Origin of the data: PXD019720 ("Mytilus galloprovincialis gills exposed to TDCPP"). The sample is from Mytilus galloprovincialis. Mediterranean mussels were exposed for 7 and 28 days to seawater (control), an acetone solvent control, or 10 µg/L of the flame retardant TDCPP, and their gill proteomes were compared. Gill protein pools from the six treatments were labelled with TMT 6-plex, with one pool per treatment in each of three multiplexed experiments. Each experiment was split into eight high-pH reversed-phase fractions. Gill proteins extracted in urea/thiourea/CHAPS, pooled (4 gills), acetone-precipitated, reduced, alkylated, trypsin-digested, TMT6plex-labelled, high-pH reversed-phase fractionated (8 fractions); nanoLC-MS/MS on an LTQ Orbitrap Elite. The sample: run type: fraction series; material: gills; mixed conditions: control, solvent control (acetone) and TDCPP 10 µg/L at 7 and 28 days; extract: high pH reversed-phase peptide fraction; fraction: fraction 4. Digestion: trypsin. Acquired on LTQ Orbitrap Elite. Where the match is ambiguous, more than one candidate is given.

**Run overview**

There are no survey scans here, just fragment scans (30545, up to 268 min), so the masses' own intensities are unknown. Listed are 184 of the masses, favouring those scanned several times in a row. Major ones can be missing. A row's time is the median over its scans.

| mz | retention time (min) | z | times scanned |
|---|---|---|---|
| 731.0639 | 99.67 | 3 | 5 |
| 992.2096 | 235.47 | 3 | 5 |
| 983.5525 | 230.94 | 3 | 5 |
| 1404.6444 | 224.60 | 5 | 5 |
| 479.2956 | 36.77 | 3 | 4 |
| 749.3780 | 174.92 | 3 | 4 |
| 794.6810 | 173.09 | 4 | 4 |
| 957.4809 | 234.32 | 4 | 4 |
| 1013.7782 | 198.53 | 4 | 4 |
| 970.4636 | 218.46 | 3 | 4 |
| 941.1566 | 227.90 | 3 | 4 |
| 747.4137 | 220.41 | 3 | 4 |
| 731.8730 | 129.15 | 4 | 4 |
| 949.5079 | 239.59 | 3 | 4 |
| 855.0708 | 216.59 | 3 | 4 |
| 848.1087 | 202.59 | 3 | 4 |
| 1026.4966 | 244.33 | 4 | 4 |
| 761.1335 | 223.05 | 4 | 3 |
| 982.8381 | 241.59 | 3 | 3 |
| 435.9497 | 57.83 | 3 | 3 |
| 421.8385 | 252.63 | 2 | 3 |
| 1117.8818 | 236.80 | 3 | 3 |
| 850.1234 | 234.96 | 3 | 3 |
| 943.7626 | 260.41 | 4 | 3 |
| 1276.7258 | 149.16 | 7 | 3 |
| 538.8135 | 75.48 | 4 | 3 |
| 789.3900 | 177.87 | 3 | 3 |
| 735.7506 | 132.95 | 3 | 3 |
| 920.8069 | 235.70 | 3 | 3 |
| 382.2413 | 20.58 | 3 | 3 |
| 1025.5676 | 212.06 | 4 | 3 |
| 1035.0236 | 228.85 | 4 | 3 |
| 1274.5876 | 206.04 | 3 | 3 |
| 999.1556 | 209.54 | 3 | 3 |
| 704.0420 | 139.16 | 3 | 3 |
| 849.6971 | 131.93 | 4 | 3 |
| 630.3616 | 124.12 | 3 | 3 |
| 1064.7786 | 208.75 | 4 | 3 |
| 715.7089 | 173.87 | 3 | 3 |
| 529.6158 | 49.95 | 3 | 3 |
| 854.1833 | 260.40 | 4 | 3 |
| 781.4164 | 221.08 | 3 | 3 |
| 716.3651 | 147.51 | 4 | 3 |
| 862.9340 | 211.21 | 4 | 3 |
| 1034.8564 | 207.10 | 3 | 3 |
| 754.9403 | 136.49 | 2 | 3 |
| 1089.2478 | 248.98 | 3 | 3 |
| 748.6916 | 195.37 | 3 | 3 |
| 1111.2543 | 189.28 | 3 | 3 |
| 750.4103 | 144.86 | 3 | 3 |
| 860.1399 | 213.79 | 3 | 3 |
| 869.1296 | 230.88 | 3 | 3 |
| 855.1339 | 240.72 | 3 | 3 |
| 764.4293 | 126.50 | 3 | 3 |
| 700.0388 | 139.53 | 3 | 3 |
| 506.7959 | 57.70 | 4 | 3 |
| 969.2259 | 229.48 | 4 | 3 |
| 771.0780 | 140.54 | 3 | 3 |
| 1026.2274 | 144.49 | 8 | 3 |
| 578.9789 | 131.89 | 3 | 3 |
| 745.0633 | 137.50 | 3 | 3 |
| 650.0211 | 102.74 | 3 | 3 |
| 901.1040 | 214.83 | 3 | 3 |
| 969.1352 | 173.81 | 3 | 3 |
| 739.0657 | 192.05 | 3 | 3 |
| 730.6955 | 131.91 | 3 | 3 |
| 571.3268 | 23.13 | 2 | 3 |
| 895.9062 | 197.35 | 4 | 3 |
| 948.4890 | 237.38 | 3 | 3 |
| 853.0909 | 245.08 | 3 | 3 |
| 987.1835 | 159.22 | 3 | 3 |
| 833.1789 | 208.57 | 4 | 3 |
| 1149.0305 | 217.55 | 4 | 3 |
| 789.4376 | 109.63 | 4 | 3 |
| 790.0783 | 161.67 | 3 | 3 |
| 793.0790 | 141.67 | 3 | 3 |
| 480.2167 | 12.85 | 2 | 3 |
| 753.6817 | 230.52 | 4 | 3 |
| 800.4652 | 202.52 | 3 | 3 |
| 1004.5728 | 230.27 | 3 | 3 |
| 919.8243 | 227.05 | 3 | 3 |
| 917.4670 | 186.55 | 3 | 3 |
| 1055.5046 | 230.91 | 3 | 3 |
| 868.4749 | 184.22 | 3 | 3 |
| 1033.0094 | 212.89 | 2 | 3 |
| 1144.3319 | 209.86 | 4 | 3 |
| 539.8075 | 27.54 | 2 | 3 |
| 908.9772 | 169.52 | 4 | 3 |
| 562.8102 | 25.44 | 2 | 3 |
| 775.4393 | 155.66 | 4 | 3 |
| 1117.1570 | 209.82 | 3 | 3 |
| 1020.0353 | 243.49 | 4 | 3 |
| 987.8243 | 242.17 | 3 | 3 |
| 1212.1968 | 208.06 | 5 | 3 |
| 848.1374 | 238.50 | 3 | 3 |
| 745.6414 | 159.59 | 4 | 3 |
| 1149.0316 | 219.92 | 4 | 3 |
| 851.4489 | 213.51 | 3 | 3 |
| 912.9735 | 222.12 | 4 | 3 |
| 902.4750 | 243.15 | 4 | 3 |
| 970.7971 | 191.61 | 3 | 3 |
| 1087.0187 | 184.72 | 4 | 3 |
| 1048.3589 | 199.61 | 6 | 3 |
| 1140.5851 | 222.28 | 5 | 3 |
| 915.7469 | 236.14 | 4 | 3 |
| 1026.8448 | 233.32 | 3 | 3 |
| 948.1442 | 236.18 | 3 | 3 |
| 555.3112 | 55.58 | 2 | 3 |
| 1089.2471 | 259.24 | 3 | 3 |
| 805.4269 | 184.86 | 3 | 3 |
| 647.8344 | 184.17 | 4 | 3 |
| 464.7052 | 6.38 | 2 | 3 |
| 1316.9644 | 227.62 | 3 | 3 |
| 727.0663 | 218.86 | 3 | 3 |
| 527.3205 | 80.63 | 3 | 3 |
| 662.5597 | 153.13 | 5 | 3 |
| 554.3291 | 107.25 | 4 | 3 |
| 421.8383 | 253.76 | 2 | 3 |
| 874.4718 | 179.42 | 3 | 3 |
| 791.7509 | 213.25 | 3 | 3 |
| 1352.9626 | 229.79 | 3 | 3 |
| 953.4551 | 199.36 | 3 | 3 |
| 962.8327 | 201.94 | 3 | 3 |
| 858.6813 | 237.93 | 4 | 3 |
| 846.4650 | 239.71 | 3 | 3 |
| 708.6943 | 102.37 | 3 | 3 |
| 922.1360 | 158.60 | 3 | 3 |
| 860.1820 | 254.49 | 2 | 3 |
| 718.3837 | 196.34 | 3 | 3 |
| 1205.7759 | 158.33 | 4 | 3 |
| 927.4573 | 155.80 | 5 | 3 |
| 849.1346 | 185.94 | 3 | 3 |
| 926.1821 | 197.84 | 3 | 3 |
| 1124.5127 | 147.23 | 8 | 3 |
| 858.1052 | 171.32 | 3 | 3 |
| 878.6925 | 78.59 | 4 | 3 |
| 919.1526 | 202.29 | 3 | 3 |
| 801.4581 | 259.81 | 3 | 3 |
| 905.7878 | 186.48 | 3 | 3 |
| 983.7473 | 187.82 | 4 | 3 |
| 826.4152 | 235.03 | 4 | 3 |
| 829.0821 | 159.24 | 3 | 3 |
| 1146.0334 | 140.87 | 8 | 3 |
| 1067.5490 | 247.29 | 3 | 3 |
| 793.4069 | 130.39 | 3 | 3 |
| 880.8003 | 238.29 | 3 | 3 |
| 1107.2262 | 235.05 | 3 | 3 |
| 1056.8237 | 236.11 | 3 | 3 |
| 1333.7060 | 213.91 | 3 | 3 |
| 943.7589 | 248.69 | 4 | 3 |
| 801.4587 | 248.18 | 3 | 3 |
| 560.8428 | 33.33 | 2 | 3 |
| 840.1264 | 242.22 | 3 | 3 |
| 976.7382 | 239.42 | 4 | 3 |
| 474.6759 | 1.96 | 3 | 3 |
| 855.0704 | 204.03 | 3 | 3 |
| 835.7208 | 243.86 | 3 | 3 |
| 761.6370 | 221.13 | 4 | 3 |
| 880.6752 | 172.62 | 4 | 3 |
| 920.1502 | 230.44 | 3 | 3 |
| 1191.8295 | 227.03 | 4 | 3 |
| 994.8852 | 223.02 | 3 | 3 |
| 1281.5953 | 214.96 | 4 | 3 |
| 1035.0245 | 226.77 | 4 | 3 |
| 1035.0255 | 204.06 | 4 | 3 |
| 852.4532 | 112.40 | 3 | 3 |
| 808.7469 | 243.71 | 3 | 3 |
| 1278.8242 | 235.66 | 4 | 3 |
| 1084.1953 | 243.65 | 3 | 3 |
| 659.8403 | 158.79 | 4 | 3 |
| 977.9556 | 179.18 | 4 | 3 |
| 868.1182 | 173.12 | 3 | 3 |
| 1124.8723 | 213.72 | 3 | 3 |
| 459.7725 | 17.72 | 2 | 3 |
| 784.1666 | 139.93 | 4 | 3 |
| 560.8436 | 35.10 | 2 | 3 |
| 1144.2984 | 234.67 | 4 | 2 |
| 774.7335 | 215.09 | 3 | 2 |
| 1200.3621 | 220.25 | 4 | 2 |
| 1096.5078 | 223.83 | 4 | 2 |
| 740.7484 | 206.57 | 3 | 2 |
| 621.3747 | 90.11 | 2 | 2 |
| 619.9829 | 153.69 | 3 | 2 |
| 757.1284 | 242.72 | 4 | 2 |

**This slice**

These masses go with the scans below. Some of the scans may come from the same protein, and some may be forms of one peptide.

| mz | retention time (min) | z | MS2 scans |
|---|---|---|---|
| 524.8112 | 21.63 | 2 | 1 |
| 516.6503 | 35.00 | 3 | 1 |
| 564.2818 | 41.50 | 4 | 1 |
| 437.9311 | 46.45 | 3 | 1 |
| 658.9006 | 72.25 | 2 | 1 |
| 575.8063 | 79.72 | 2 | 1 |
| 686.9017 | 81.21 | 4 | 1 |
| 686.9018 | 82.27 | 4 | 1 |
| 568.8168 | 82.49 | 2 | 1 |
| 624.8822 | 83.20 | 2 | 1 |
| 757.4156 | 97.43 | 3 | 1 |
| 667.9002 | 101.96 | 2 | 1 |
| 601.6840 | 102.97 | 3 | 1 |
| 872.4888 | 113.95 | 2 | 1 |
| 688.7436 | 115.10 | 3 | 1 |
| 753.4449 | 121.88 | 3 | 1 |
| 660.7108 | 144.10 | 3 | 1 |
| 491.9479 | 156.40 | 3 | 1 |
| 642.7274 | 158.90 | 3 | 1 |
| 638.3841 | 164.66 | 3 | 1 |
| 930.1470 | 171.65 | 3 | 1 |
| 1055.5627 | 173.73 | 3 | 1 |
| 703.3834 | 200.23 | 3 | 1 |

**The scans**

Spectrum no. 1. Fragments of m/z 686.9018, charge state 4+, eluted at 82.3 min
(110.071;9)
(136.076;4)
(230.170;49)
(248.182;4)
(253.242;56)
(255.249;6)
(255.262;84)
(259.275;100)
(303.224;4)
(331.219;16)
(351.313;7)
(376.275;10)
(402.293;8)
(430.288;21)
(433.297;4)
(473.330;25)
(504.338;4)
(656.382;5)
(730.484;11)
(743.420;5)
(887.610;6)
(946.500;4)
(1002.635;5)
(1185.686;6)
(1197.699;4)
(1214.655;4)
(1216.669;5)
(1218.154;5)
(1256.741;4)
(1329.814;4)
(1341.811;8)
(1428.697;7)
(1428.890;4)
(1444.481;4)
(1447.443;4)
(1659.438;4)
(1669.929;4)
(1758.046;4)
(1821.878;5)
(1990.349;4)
Peak labels:
m/z 376.275: y1 +K[+229.1629]
m/z 473.330: y2 +P
m/z 887.610: y4 +GK[+229.1629]
m/z 1002.635: y5 +N[+0.9840]
m/z 1341.811: y8 +PIE
m/z 331.219: b1 +[+229.1629]-T
m/z 430.288: b2 +V
m/z 656.382: b4 +PE
m/z 743.420: b5 +S
m/z 1256.741: b8-H2O
m/z 303.224: a1
m/z 402.293: a2
m/z 230.170: cleaved tag
Top candidate: [+229.1629]-TVPESSSK[+229.1629]EPIEN[+0.9840]GK[+229.1629]PK[+229.1629]
Confidence in the match: 99%

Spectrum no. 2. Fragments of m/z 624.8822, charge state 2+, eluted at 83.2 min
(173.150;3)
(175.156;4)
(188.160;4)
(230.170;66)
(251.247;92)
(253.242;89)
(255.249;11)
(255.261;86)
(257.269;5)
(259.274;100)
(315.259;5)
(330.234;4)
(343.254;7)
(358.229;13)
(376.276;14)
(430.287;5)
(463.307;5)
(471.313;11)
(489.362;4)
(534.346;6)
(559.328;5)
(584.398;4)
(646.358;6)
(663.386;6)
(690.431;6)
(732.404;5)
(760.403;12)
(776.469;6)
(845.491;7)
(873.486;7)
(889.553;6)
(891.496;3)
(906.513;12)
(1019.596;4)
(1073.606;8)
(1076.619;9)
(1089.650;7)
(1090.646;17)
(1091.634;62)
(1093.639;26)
Peak labels:
m/z 376.276: y1 +K[+229.1629]
m/z 489.362: y2 +I
m/z 690.431: y4 +SN
m/z 906.513: y6 +SE
m/z 343.254: b1 +[+229.1629]-L
m/z 430.287: b2 +S
m/z 559.328: b3 +E
m/z 646.358: b4 +S
m/z 760.403: b5 +N
m/z 873.486: b6 +I
m/z 315.259: a1
m/z 732.404: a5
m/z 845.491: a6
m/z 230.170: cleaved tag
Top candidate: [+229.1629]-LSESNIK[+229.1629]
Confidence in the match: 85%
Alternative assignments: other 15%

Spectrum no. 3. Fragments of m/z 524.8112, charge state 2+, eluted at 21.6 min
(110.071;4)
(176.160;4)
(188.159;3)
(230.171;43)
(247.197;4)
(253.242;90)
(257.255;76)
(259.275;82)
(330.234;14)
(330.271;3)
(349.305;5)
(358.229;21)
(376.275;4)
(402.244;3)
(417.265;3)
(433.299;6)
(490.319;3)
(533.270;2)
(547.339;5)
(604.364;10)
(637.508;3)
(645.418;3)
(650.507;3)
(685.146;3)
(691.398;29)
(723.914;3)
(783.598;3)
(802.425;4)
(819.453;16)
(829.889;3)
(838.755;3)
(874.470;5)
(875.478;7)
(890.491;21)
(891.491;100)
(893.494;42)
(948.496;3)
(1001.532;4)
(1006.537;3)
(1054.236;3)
Peak labels:
m/z 376.275: y1 +K[+229.1629]
m/z 433.299: y2 +G
m/z 490.319: y3 +G
m/z 547.339: y4 +G
m/z 604.364: y5 +G
m/z 691.398: y6 +S
m/z 358.229: b1 +[+229.1629]-Q
m/z 330.234: a1
m/z 417.265: a2
m/z 230.171: cleaved tag
Top candidate: [+229.1629]-QSGGGGK[+229.1629]
Confidence in the match: 90%

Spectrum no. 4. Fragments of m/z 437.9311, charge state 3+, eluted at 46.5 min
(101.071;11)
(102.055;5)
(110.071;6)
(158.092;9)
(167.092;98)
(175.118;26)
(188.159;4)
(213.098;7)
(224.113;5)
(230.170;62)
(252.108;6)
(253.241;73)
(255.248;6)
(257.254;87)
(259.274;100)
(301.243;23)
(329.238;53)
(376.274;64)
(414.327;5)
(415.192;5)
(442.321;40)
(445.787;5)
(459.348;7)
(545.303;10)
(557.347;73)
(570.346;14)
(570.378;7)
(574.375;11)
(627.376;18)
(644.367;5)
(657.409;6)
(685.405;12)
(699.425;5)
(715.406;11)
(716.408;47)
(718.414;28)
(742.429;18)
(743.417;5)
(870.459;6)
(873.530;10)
Peak labels:
m/z 376.274: y1 +K[+229.1629]
m/z 627.376: y3 +GH[+57.0215]
m/z 870.459: y5 +DQ
m/z 329.238: b1 +[+229.1629]-V
m/z 442.321: b2 +I
m/z 557.347: b3 +D
m/z 685.405: b4 +Q
m/z 742.429: b5 +G
m/z 301.243: a1
m/z 414.327: a2
m/z 657.409: a4
m/z 101.071: imm. Q
m/z 110.071: imm. H
m/z 230.170: cleaved tag
Top candidate: [+229.1629]-VIDQGH[+57.0215]K[+229.1629]
Confidence in the match: 90%

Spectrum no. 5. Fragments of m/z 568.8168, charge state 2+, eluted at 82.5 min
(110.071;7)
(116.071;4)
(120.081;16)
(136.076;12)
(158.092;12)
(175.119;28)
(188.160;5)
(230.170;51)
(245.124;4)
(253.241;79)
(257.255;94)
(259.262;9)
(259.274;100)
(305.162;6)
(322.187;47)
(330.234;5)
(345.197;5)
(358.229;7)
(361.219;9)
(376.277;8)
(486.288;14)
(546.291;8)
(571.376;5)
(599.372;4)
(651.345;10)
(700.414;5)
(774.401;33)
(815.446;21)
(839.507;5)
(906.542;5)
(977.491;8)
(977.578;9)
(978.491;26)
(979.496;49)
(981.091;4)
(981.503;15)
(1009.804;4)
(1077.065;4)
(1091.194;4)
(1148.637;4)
Peak labels:
m/z 175.119: y1 +R
m/z 322.187: y2 +F
m/z 651.345: y5 +LTD
m/z 358.229: b1 +[+229.1629]-Q
m/z 486.288: b2 +Q
m/z 599.372: b3 +L
m/z 700.414: b4 +T
m/z 815.446: b5 +D
m/z 158.092: y1-NH3
m/z 305.162: y2-NH3
m/z 330.234: a1
m/z 571.376: a3
m/z 120.081: imm. F
m/z 230.170: cleaved tag
Top candidate: [+229.1629]-QQLTDFR
Confidence in the match: 99%

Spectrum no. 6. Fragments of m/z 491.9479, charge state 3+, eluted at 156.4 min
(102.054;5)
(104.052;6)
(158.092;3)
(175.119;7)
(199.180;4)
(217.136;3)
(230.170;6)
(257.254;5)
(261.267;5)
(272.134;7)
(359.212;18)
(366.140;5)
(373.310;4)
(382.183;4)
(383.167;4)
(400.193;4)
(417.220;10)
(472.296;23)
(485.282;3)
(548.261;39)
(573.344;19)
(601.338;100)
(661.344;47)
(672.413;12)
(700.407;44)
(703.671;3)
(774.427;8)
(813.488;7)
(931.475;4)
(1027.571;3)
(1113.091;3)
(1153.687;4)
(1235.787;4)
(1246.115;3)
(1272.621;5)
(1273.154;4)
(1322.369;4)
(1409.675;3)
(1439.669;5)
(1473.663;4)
Peak labels:
m/z 175.119: y1 +R
m/z 417.220: y3 +QN
m/z 548.261: y4 +M
m/z 661.344: y5 +L
m/z 774.427: y6 +L
m/z 359.212: b1 +[+229.1629]-E
m/z 472.296: b2 +L
m/z 601.338: b3 +E
m/z 700.407: b4 +V
m/z 813.488: b5 +L
m/z 158.092: y1-NH3
m/z 272.134: y2-NH3
m/z 400.193: y3-NH3
m/z 573.344: a3
m/z 672.413: a4
m/z 102.054: imm. E
m/z 104.052: imm. M
m/z 230.170: cleaved tag
Top candidate: [+229.1629]-ELEVLLMQNR
Confidence in the match: 99%

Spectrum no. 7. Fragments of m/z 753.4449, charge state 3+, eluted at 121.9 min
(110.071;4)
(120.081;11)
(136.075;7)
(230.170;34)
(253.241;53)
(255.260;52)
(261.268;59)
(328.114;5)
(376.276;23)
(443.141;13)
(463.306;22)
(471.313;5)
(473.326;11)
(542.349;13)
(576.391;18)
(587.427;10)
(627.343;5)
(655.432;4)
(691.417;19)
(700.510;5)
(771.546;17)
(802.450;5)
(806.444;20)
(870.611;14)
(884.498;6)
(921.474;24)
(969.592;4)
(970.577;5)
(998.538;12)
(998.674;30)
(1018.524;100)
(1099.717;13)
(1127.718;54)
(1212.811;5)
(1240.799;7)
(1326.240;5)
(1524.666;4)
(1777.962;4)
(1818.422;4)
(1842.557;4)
Peak labels:
m/z 376.276: y1 +K[+229.1629]
m/z 463.306: y2 +S
m/z 576.391: y3 +L
m/z 691.417: y4 +D
m/z 806.444: y5 +D
m/z 921.474: y6 +D
m/z 1018.524: y7 +P
m/z 587.427: b1 +[+229.1629]-K[+229.1629]
m/z 700.510: b2 +I
m/z 771.546: b3 +A
m/z 870.611: b4 +V
m/z 998.674: b5 +Q
m/z 1127.718: b6 +E
m/z 1240.799: b7 +I
m/z 1099.717: a6
m/z 1212.811: a7
m/z 328.114: int. PDD
m/z 443.141: int. PDDD
m/z 230.170: cleaved tag
Top candidate: [+229.1629]-K[+229.1629]IAVQEIPDDDLSK[+229.1629]
Confidence in the match: 99%

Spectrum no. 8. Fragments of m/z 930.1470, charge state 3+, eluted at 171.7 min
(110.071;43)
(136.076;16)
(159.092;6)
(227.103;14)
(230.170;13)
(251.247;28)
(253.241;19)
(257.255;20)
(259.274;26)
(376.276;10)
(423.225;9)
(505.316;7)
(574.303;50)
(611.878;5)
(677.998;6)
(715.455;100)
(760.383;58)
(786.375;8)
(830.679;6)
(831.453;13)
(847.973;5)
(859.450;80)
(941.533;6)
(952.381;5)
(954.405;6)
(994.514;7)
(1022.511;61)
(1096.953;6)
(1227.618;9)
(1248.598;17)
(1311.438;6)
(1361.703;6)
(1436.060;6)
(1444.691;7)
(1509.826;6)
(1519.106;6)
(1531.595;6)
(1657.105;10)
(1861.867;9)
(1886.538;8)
Peak labels:
m/z 376.276: y1 +K[+229.1629]
m/z 505.316: y2 +E
m/z 715.455: y4 +PL
m/z 1227.618: y8
m/z 574.303: b3 +[+229.1629]-QTD
m/z 760.383: b4 +W
m/z 859.450: b5 +V
m/z 1022.511: b6 +Y
m/z 1248.598: b8 +PE
m/z 1361.703: b9 +I
m/z 831.453: a5
m/z 994.514: a6
m/z 227.103: int. PE
m/z 110.071: imm. H
m/z 136.076: imm. Y
m/z 159.092: imm. W
m/z 230.170: cleaved tag
Top candidate: [+229.1629]-QTDWVYPEITVMDEHPLEK[+229.1629]
Confidence in the match: 99%

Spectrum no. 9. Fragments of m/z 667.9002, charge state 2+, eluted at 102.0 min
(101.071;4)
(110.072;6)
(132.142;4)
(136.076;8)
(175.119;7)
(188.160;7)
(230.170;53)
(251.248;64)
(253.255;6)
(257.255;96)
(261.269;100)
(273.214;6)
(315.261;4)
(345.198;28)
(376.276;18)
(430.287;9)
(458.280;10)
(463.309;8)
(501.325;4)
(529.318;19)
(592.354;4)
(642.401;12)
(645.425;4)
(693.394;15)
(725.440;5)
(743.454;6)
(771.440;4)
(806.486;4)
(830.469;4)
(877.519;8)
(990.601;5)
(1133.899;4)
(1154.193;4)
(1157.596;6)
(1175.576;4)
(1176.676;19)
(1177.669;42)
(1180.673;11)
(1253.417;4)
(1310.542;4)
Peak labels:
m/z 376.276: y1 +K[+229.1629]
m/z 463.309: y2 +S
m/z 592.354: y3 +E
m/z 693.394: y4 +T
m/z 806.486: y5 +I
m/z 529.318: b2 +[+229.1629]-LE[+57.0215]
m/z 642.401: b3 +I
m/z 743.454: b4 +T
m/z 725.440: b4-H2O
m/z 315.261: a1
m/z 501.325: a2
m/z 230.170: cleaved tag
Top candidate: [+229.1629]-LE[+57.0215]ITESK[+229.1629]
Confidence in the match: 75%
Alternative assignments: other 25%

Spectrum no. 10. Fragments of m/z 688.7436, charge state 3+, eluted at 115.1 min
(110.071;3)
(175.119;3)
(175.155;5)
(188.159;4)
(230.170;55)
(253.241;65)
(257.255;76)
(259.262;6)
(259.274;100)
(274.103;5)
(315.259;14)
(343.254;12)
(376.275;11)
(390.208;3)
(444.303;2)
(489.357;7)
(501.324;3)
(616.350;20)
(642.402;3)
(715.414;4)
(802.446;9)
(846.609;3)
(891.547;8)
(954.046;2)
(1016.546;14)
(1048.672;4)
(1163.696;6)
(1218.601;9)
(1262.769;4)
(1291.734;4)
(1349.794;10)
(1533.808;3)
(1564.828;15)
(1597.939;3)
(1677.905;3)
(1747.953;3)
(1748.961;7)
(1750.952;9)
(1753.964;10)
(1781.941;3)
Peak labels:
m/z 376.275: y1 +K[+229.1629]
m/z 489.357: y2 +L
m/z 846.609: y3 +K[+229.1629]
m/z 1048.672: y5 +SD
m/z 1163.696: y6 +D
m/z 1262.769: y7 +V
m/z 1349.794: y8 +S
m/z 343.254: b1 +[+229.1629]-I
m/z 444.303: b2 +T
m/z 501.324: b3 +G
m/z 616.350: b4 +D
m/z 715.414: b5 +V
m/z 802.446: b6 +S
m/z 1016.546: b8 +VD
m/z 1218.601: b10 +SD
m/z 315.259: a1
m/z 274.103: int. TGD
m/z 230.170: cleaved tag
Top candidate: [+229.1629]-ITGDVSVDSDK[+229.1629]LK[+229.1629]
Confidence in the match: 99%

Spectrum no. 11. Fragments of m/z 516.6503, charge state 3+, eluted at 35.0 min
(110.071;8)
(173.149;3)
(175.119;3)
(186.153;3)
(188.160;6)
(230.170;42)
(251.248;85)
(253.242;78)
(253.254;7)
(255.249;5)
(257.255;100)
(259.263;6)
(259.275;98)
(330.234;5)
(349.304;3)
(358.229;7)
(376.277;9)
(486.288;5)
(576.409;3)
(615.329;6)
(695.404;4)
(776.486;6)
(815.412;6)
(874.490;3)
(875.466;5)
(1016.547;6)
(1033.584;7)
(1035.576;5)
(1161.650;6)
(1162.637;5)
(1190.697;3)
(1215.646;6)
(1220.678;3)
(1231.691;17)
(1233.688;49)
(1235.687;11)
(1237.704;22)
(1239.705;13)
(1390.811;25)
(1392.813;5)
Peak labels:
m/z 376.277: y1 +K[+229.1629]
m/z 358.229: b1 +[+229.1629]-Q
m/z 486.288: b2 +Q
m/z 615.329: b3 +E
m/z 815.412: b5 +AE
m/z 330.234: a1
m/z 230.170: cleaved tag
Top candidate: [+229.1629]-QQEAEK[+229.1629]K[+229.1629]
Confidence in the match: 70%
Alternative assignments: other 30%

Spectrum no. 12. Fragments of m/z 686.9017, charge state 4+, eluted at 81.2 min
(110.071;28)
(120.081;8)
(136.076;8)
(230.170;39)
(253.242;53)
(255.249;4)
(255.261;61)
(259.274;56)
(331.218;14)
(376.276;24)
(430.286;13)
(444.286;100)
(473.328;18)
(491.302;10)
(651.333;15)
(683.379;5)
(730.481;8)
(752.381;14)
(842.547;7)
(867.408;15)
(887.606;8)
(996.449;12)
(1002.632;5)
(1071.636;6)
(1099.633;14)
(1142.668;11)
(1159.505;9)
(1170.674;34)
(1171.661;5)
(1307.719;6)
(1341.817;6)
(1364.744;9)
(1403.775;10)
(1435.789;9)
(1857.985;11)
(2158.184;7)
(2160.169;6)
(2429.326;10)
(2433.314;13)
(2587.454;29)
Same precursor as scan 1. The peaks in common include scan 1's b1, b2, y1, y2, y4, y5 and y8.
Peak labels:
m/z 376.276: y1 +K[+229.1629]
m/z 473.328: y2 +P
m/z 887.606: y4 +GK[+229.1629]
m/z 1002.632: y5 +N[+0.9840]
m/z 1341.817: y8 +PIE
m/z 331.218: b1 +[+229.1629]-T
m/z 430.286: b2 +V
m/z 1403.775: b9
m/z 1857.985: b13
m/z 230.170: cleaved tag
Top candidate: [+229.1629]-TVPESSSK[+229.1629]EPIEN[+0.9840]GK[+229.1629]PK[+229.1629]
Confidence in the match: 90%

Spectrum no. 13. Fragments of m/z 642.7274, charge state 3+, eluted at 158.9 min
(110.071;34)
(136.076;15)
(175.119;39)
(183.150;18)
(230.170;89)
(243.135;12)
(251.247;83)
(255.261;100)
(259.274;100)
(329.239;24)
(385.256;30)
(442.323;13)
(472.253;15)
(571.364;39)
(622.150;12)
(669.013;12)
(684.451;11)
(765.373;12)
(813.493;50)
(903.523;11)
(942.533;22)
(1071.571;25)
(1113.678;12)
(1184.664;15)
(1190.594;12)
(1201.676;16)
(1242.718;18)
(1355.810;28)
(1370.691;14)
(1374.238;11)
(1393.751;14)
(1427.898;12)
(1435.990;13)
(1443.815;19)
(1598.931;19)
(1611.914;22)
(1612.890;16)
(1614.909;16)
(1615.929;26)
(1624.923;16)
Peak labels:
m/z 175.119: y1 +R
m/z 385.256: y3 +PL
m/z 1113.678: y7
m/z 1242.718: y8 +E
m/z 1355.810: y9 +L
m/z 329.239: b1 +[+229.1629]-V
m/z 442.323: b2 +L
m/z 571.364: b3 +E
m/z 684.451: b4 +L
m/z 813.493: b5 +E
m/z 942.533: b6 +E
m/z 1071.571: b7 +E
m/z 1184.664: b8 +L
m/z 230.170: cleaved tag
Top candidate: [+229.1629]-VLELEEELK[+229.1629]PLR
Confidence in the match: 99%

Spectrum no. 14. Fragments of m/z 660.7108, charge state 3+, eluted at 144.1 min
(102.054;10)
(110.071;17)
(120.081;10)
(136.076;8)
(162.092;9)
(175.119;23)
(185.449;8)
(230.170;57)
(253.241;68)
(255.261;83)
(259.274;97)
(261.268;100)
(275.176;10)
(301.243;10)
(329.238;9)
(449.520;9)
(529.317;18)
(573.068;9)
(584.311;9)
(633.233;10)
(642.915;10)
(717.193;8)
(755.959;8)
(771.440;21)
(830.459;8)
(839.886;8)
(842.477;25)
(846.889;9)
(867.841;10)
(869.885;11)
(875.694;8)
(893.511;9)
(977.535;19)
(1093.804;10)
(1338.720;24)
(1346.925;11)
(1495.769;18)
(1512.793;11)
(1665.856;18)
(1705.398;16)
Peak labels:
m/z 175.119: y1 +R
m/z 1338.720: y9
m/z 329.238: b1 +[+229.1629]-V
m/z 529.317: b3 +AE
m/z 771.440: b5 +LE
m/z 842.477: b6 +A
m/z 301.243: a1
m/z 102.054: imm. E
m/z 136.076: imm. Y
m/z 230.170: cleaved tag
Top candidate: [+229.1629]-VAELEAEVSQYK[+229.1629]R
Confidence in the match: 99%

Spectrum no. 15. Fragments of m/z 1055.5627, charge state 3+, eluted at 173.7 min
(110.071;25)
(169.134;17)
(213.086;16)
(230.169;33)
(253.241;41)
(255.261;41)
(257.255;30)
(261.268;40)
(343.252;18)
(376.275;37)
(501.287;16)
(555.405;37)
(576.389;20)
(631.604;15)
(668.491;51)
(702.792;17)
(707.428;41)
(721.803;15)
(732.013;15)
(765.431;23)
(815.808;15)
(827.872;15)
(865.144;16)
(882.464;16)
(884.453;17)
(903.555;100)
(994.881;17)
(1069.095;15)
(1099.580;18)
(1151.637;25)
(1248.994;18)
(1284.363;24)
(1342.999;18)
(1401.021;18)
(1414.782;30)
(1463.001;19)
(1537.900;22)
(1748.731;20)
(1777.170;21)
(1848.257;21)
Peak labels:
m/z 376.275: y1 +K[+229.1629]
m/z 576.389: y3 +TV
m/z 707.428: y4 +M
m/z 903.555: y6 +PV
m/z 343.252: b1 +[+229.1629]-L
m/z 555.405: b3 +VI
m/z 668.491: b4 +L
m/z 110.071: imm. H
m/z 230.169: cleaved tag
Top candidate: [+229.1629]-LVILHEEAEDGNAMPDLGQPVMTVK[+229.1629]
Confidence in the match: 90%

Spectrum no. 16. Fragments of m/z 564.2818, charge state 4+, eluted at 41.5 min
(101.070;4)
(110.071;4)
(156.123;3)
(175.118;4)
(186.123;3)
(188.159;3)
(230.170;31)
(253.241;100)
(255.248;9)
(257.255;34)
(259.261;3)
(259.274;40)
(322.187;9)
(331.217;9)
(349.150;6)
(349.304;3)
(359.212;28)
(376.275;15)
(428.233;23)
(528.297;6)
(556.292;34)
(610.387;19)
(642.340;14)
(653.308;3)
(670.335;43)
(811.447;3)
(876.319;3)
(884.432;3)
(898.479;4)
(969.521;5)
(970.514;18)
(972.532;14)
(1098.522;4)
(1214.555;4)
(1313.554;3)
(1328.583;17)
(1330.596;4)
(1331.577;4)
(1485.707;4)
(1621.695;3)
Peak labels:
m/z 376.275: y1 +K[+229.1629]
m/z 610.387: y3 +PH
m/z 1485.707: y10
m/z 359.212: b1 +[+229.1629]-E
m/z 428.233: b2 +S[-18.0106]
m/z 556.292: b3 +Q
m/z 670.335: b4 +N
m/z 884.432: b6 +VD
m/z 1214.555: b9 +DSQ
m/z 1328.583: b10 +N
m/z 653.308: b4-NH3
m/z 331.217: a1
m/z 528.297: a3
m/z 642.340: a4
m/z 101.070: imm. Q
m/z 110.071: imm. H
m/z 230.170: cleaved tag
Top candidate: [+229.1629]-ES[-18.0106]QNVDDSQNC[+57.0215]RPHK[+229.1629]
Confidence in the match: 90%

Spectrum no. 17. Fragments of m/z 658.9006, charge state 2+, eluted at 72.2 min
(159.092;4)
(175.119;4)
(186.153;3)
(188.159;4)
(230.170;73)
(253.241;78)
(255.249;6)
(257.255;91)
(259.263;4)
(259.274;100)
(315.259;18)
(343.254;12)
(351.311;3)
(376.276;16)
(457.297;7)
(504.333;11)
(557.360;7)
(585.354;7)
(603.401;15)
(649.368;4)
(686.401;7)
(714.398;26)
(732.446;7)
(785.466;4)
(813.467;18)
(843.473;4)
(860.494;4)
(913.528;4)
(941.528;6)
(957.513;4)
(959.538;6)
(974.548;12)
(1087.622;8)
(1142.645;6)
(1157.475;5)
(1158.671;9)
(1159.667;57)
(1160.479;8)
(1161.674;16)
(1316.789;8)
Peak labels:
m/z 376.276: y1 +K[+229.1629]
m/z 504.333: y2 +Q
m/z 603.401: y3 +V
m/z 732.446: y4 +E
m/z 860.494: y5 +Q
m/z 974.548: y6 +N
m/z 343.254: b1 +[+229.1629]-I
m/z 457.297: b2 +N
m/z 585.354: b3 +Q
m/z 714.398: b4 +E
m/z 813.467: b5 +V
m/z 941.528: b6 +Q
m/z 843.473: y5-NH3
m/z 957.513: y6-NH3
m/z 315.259: a1
m/z 557.360: a3
m/z 686.401: a4
m/z 785.466: a5
m/z 913.528: a6
m/z 1316.789: precursor
m/z 230.170: cleaved tag
Top candidate: [+229.1629]-INQEVQK[+229.1629]
Confidence in the match: 99%

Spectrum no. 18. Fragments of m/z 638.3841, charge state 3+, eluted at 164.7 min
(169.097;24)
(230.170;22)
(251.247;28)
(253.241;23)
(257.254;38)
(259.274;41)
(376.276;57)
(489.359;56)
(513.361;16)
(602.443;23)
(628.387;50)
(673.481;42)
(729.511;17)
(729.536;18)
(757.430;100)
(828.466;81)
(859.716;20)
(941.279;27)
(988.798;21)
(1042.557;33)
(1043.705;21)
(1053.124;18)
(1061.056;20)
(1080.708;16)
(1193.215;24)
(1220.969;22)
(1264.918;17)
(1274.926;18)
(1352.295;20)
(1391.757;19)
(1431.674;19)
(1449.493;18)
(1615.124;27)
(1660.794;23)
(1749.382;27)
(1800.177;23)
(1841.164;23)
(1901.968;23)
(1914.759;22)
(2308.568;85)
Peak labels:
m/z 376.276: y1 +K[+229.1629]
m/z 489.359: y2 +I
m/z 602.443: y3 +L
m/z 673.481: y4 +A
m/z 513.361: b3 +[+229.1629]-ALV
m/z 628.387: b4 +D
m/z 757.430: b5 +E
m/z 828.466: b6 +A
m/z 1042.557: b8 +VD
m/z 230.170: cleaved tag
Top candidate: [+229.1629]-ALVDEAVDTPALIK[+229.1629]
Confidence in the match: 99%

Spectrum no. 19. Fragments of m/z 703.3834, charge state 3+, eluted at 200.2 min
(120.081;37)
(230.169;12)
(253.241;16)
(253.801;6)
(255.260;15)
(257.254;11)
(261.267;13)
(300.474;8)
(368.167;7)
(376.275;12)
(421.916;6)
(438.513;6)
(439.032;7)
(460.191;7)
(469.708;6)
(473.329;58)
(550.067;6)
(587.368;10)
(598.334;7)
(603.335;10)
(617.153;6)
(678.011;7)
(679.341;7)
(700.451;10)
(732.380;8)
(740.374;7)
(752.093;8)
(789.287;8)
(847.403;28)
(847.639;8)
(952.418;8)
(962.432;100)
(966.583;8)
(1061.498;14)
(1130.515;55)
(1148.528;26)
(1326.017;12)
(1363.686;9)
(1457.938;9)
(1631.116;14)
Peak labels:
m/z 376.275: y1 +K[+229.1629]
m/z 473.329: y2 +P
m/z 587.368: y3 +N
m/z 700.451: y4 +L
m/z 603.335: b3 +[+229.1629]-IEM
m/z 732.380: b4 +E
m/z 847.403: b5 +D
m/z 962.432: b6 +D
m/z 1061.498: b7 +V
m/z 1148.528: b8 +S
m/z 1130.515: b8-H2O
m/z 120.081: imm. F
m/z 230.169: cleaved tag
Top candidate: [+229.1629]-IEMEDDVSFLLNPK[+229.1629]
Confidence in the match: 99%

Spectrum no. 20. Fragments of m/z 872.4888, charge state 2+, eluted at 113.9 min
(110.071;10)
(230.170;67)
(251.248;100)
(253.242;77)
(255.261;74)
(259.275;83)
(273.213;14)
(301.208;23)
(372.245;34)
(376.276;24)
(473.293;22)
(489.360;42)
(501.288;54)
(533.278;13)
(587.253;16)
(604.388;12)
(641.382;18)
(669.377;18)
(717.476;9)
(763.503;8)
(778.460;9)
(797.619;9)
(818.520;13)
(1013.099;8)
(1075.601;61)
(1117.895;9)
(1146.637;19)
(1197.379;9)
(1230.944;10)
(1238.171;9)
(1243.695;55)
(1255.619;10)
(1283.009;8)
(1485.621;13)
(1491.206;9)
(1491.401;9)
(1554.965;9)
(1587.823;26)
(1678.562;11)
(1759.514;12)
Peak labels:
m/z 376.276: y1 +K[+229.1629]
m/z 489.360: y2 +L
m/z 604.388: y3 +D
m/z 717.476: y4 +I
m/z 818.520: y5 +T
m/z 1075.601: y7 +PC[+57.0215]
m/z 1146.637: y8 +A
m/z 1243.695: y9 +P
m/z 301.208: b1 +[+229.1629]-A
m/z 372.245: b2 +A
m/z 501.288: b3 +E
m/z 669.377: b5 +PA
m/z 1255.619: b10
m/z 273.213: a1
m/z 473.293: a3
m/z 641.382: a5
m/z 587.253: int. PC[+57.0215]TID
m/z 230.170: cleaved tag
Top candidate: [+229.1629]-AAEPAPC[+57.0215]TIDLK[+229.1629]
Confidence in the match: 99%

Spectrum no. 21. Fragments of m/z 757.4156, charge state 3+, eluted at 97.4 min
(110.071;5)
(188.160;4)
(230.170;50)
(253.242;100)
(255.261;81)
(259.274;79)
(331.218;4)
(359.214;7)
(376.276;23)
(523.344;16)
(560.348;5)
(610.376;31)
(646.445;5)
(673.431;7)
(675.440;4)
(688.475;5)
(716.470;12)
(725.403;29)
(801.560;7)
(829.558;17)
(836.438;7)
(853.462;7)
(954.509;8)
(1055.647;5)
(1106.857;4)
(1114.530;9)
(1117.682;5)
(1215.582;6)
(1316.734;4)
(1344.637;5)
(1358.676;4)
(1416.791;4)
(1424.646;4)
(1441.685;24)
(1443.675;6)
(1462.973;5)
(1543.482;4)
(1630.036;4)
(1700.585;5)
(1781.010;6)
Peak labels:
m/z 376.276: y1 +K[+229.1629]
m/z 523.344: y2 +F
m/z 610.376: y3 +S
m/z 725.403: y4 +D
m/z 853.462: y5 +Q
m/z 954.509: y6 +T
m/z 1114.530: y7 +C[+57.0215]
m/z 1215.582: y8 +T
m/z 1344.637: y9 +E
m/z 1441.685: y10 +P
m/z 359.214: b1 +[+229.1629]-E
m/z 716.470: b2 +K[+229.1629]
m/z 829.558: b3 +L
m/z 1055.647: b5 +PE
m/z 1316.734: b7 +TC[+57.0215]
m/z 836.438: y5-NH3
m/z 1424.646: y10-NH3
m/z 331.218: a1
m/z 688.475: a2
m/z 801.560: a3
m/z 230.170: cleaved tag
Top candidate: [+229.1629]-EK[+229.1629]LPETC[+57.0215]TQDSFK[+229.1629]
Confidence in the match: 99%

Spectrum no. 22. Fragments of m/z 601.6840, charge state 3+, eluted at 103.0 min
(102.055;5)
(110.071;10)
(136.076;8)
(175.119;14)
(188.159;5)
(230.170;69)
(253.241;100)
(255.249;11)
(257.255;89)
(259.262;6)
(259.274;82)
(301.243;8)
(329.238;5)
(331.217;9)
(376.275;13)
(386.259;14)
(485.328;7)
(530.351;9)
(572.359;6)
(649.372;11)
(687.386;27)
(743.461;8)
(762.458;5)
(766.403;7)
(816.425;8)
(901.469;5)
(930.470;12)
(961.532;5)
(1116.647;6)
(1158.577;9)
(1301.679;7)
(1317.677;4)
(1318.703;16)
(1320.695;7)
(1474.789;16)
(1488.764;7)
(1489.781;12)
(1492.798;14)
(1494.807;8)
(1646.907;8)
Peak labels:
m/z 175.119: y1 +R
m/z 1116.647: y7
m/z 1318.703: y9 +SD
m/z 1474.789: y11 +GV
m/z 329.238: b1 +[+229.1629]-V
m/z 386.259: b2 +G
m/z 485.328: b3 +V
m/z 572.359: b4 +S
m/z 687.386: b5 +D
m/z 816.425: b6 +E
m/z 930.470: b7 +N
m/z 1158.577: b9 +LD
m/z 743.461: y4-NH3
m/z 1301.679: y9-NH3
m/z 301.243: a1
m/z 102.055: imm. E
m/z 230.170: cleaved tag
Top candidate: [+229.1629]-VGVSDENLDK[+229.1629]LR
Confidence in the match: 99%

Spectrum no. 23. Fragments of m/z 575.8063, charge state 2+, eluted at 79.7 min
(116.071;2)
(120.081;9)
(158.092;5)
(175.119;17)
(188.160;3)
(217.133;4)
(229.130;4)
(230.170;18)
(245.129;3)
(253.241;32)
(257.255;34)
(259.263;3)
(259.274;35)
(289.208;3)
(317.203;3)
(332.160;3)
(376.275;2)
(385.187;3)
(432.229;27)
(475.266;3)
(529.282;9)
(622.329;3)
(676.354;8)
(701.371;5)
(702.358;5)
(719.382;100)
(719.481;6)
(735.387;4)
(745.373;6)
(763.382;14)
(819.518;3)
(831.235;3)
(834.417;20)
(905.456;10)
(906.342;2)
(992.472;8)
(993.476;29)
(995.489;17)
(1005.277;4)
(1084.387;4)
Peak labels:
m/z 175.119: y1 +R
m/z 475.266: y5
m/z 622.329: y6 +F
m/z 719.382: y7 +P
m/z 317.203: b1 +[+229.1629]-S
m/z 432.229: b2 +D
m/z 529.282: b3 +P
m/z 676.354: b4 +F
m/z 763.382: b5 +S
m/z 834.417: b6 +A
m/z 905.456: b7 +A
m/z 158.092: y1-NH3
m/z 229.130: y2-NH3
m/z 701.371: y7-H2O
m/z 702.358: y7-NH3
m/z 745.373: b5-H2O
m/z 289.208: a1
m/z 735.387: a5
m/z 217.133: int. PF-CO
m/z 245.129: int. PF
m/z 332.160: int. PFS
m/z 120.081: imm. F
m/z 230.170: cleaved tag
Top candidate: [+229.1629]-SDPFSAAAR
Confidence in the match: 99%

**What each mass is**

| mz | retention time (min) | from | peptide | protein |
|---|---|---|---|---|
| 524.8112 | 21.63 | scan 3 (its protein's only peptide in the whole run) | [+229.1629]-QSGGGGK[+229.1629] | Dynein axonemal heavy chain 7 (A0A8B6GAC6) (rests on one peptide) |
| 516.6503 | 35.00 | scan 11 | [+229.1629]-QQEAEK[+229.1629]K[+229.1629] (uncertain) | - |
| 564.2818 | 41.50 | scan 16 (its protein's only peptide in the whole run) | [+229.1629]-ES[-18.0106]QNVDDSQNC[+57.0215]RPHK[+229.1629] | Heterogeneous nuclear ribonucleoprotein A1/A3 (A0A8B6D100) (rests on one peptide) |
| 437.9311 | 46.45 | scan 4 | [+229.1629]-VIDQGH[+57.0215]K[+229.1629] | RRM domain-containing protein (A0A8B6C968) |
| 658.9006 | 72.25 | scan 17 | [+229.1629]-INQEVQK[+229.1629] | Aspartate beta-hydroxylase (A0A8B6BDF7) |
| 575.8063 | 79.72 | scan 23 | [+229.1629]-SDPFSAAAR | Vinculin (A0A8B6BJ49) |
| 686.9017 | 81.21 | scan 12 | [+229.1629]-TVPESSSK[+229.1629]EPIEN[+0.9840]GK[+229.1629]PK[+229.1629] | SAP domain-containing ribonucleoprotein (A0A8B6HJ30) |
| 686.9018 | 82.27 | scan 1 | [+229.1629]-TVPESSSK[+229.1629]EPIEN[+0.9840]GK[+229.1629]PK[+229.1629] | SAP domain-containing ribonucleoprotein (A0A8B6HJ30) |
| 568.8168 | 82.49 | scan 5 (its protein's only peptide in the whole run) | [+229.1629]-QQLTDFR | Cilia- and flagella-associated protein 263 (A0A8B6G7C8) (rests on one peptide) |
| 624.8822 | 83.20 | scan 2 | [+229.1629]-LSESNIK[+229.1629] | Uncharacterized protein (A0A8B6G582) |
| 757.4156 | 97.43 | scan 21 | [+229.1629]-EK[+229.1629]LPETC[+57.0215]TQDSFK[+229.1629] | Uncharacterized protein (A0A8B6G582) |
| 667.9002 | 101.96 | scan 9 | [+229.1629]-LE[+57.0215]ITESK[+229.1629] (uncertain) | SAP domain-containing ribonucleoprotein (A0A8B6HJ30), if the peptide is right |
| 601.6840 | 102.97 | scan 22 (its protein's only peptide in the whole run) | [+229.1629]-VGVSDENLDK[+229.1629]LR | Uncharacterized protein (A0A8B6D0V5) (rests on one peptide) |
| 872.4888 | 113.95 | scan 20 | [+229.1629]-AAEPAPC[+57.0215]TIDLK[+229.1629] | Uncharacterized protein (A0A8B6G582) |
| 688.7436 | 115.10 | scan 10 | [+229.1629]-ITGDVSVDSDK[+229.1629]LK[+229.1629] | SAP domain-containing ribonucleoprotein (A0A8B6HJ30) |
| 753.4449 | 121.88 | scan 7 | [+229.1629]-K[+229.1629]IAVQEIPDDDLSK[+229.1629] | Lysine-specific demethylase 8 (A0A8B6EKY0) |
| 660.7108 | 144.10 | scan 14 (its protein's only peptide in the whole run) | [+229.1629]-VAELEAEVSQYK[+229.1629]R | NF-kappa-B essential modulator NEMO CC2-LZ domain-containing protein (A0A8B6EDB2) (rests on one peptide) |
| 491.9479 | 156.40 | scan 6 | [+229.1629]-ELEVLLMQNR | 60S ribosomal protein L32 (A0A8B6HBC0) |
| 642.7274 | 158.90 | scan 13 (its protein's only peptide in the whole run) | [+229.1629]-VLELEEELK[+229.1629]PLR | Uncharacterized protein (A0A8B6FZZ5) (rests on one peptide) |
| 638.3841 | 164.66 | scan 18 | [+229.1629]-ALVDEAVDTPALIK[+229.1629] | Vinculin (A0A8B6BJ49) |
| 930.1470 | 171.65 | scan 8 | [+229.1629]-QTDWVYPEITVMDEHPLEK[+229.1629] | Complex I-49kD (A0A8B6F6I0) |
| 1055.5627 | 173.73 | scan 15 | [+229.1629]-LVILHEEAEDGNAMPDLGQPVMTVK[+229.1629] | Vinculin (A0A8B6BJ49) |
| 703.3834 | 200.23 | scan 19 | [+229.1629]-IEMEDDVSFLLNPK[+229.1629] | Lysine-specific demethylase 8 (A0A8B6EKY0) |

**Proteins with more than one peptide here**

- Scans 1, 10 and 12: 2 peptides of SAP domain-containing ribonucleoprotein (MGAL_10B071149, A0A8B6HJ30). These scans cover residues 85-101 and 151-163 of its 242 residues. Scan 9 may belong here too.
- Scans 2, 20 and 21: 3 peptides of Uncharacterized protein (MGAL_10B026103, A0A8B6G582). These scans cover residues 196-208, 220-226 and 289-300 of its 1096 residues.
- Scans 7 and 19: 2 peptides of Lysine-specific demethylase 8 (MGAL_10B018325, A0A8B6EKY0). These scans cover residues 338-351 and 415-428 of its 456 residues.
- Scans 15, 18 and 23: 3 peptides of Vinculin (MGAL_10B058989, A0A8B6BJ49). These scans cover residues 23-47, 96-104 and 604-617 of its 972 residues.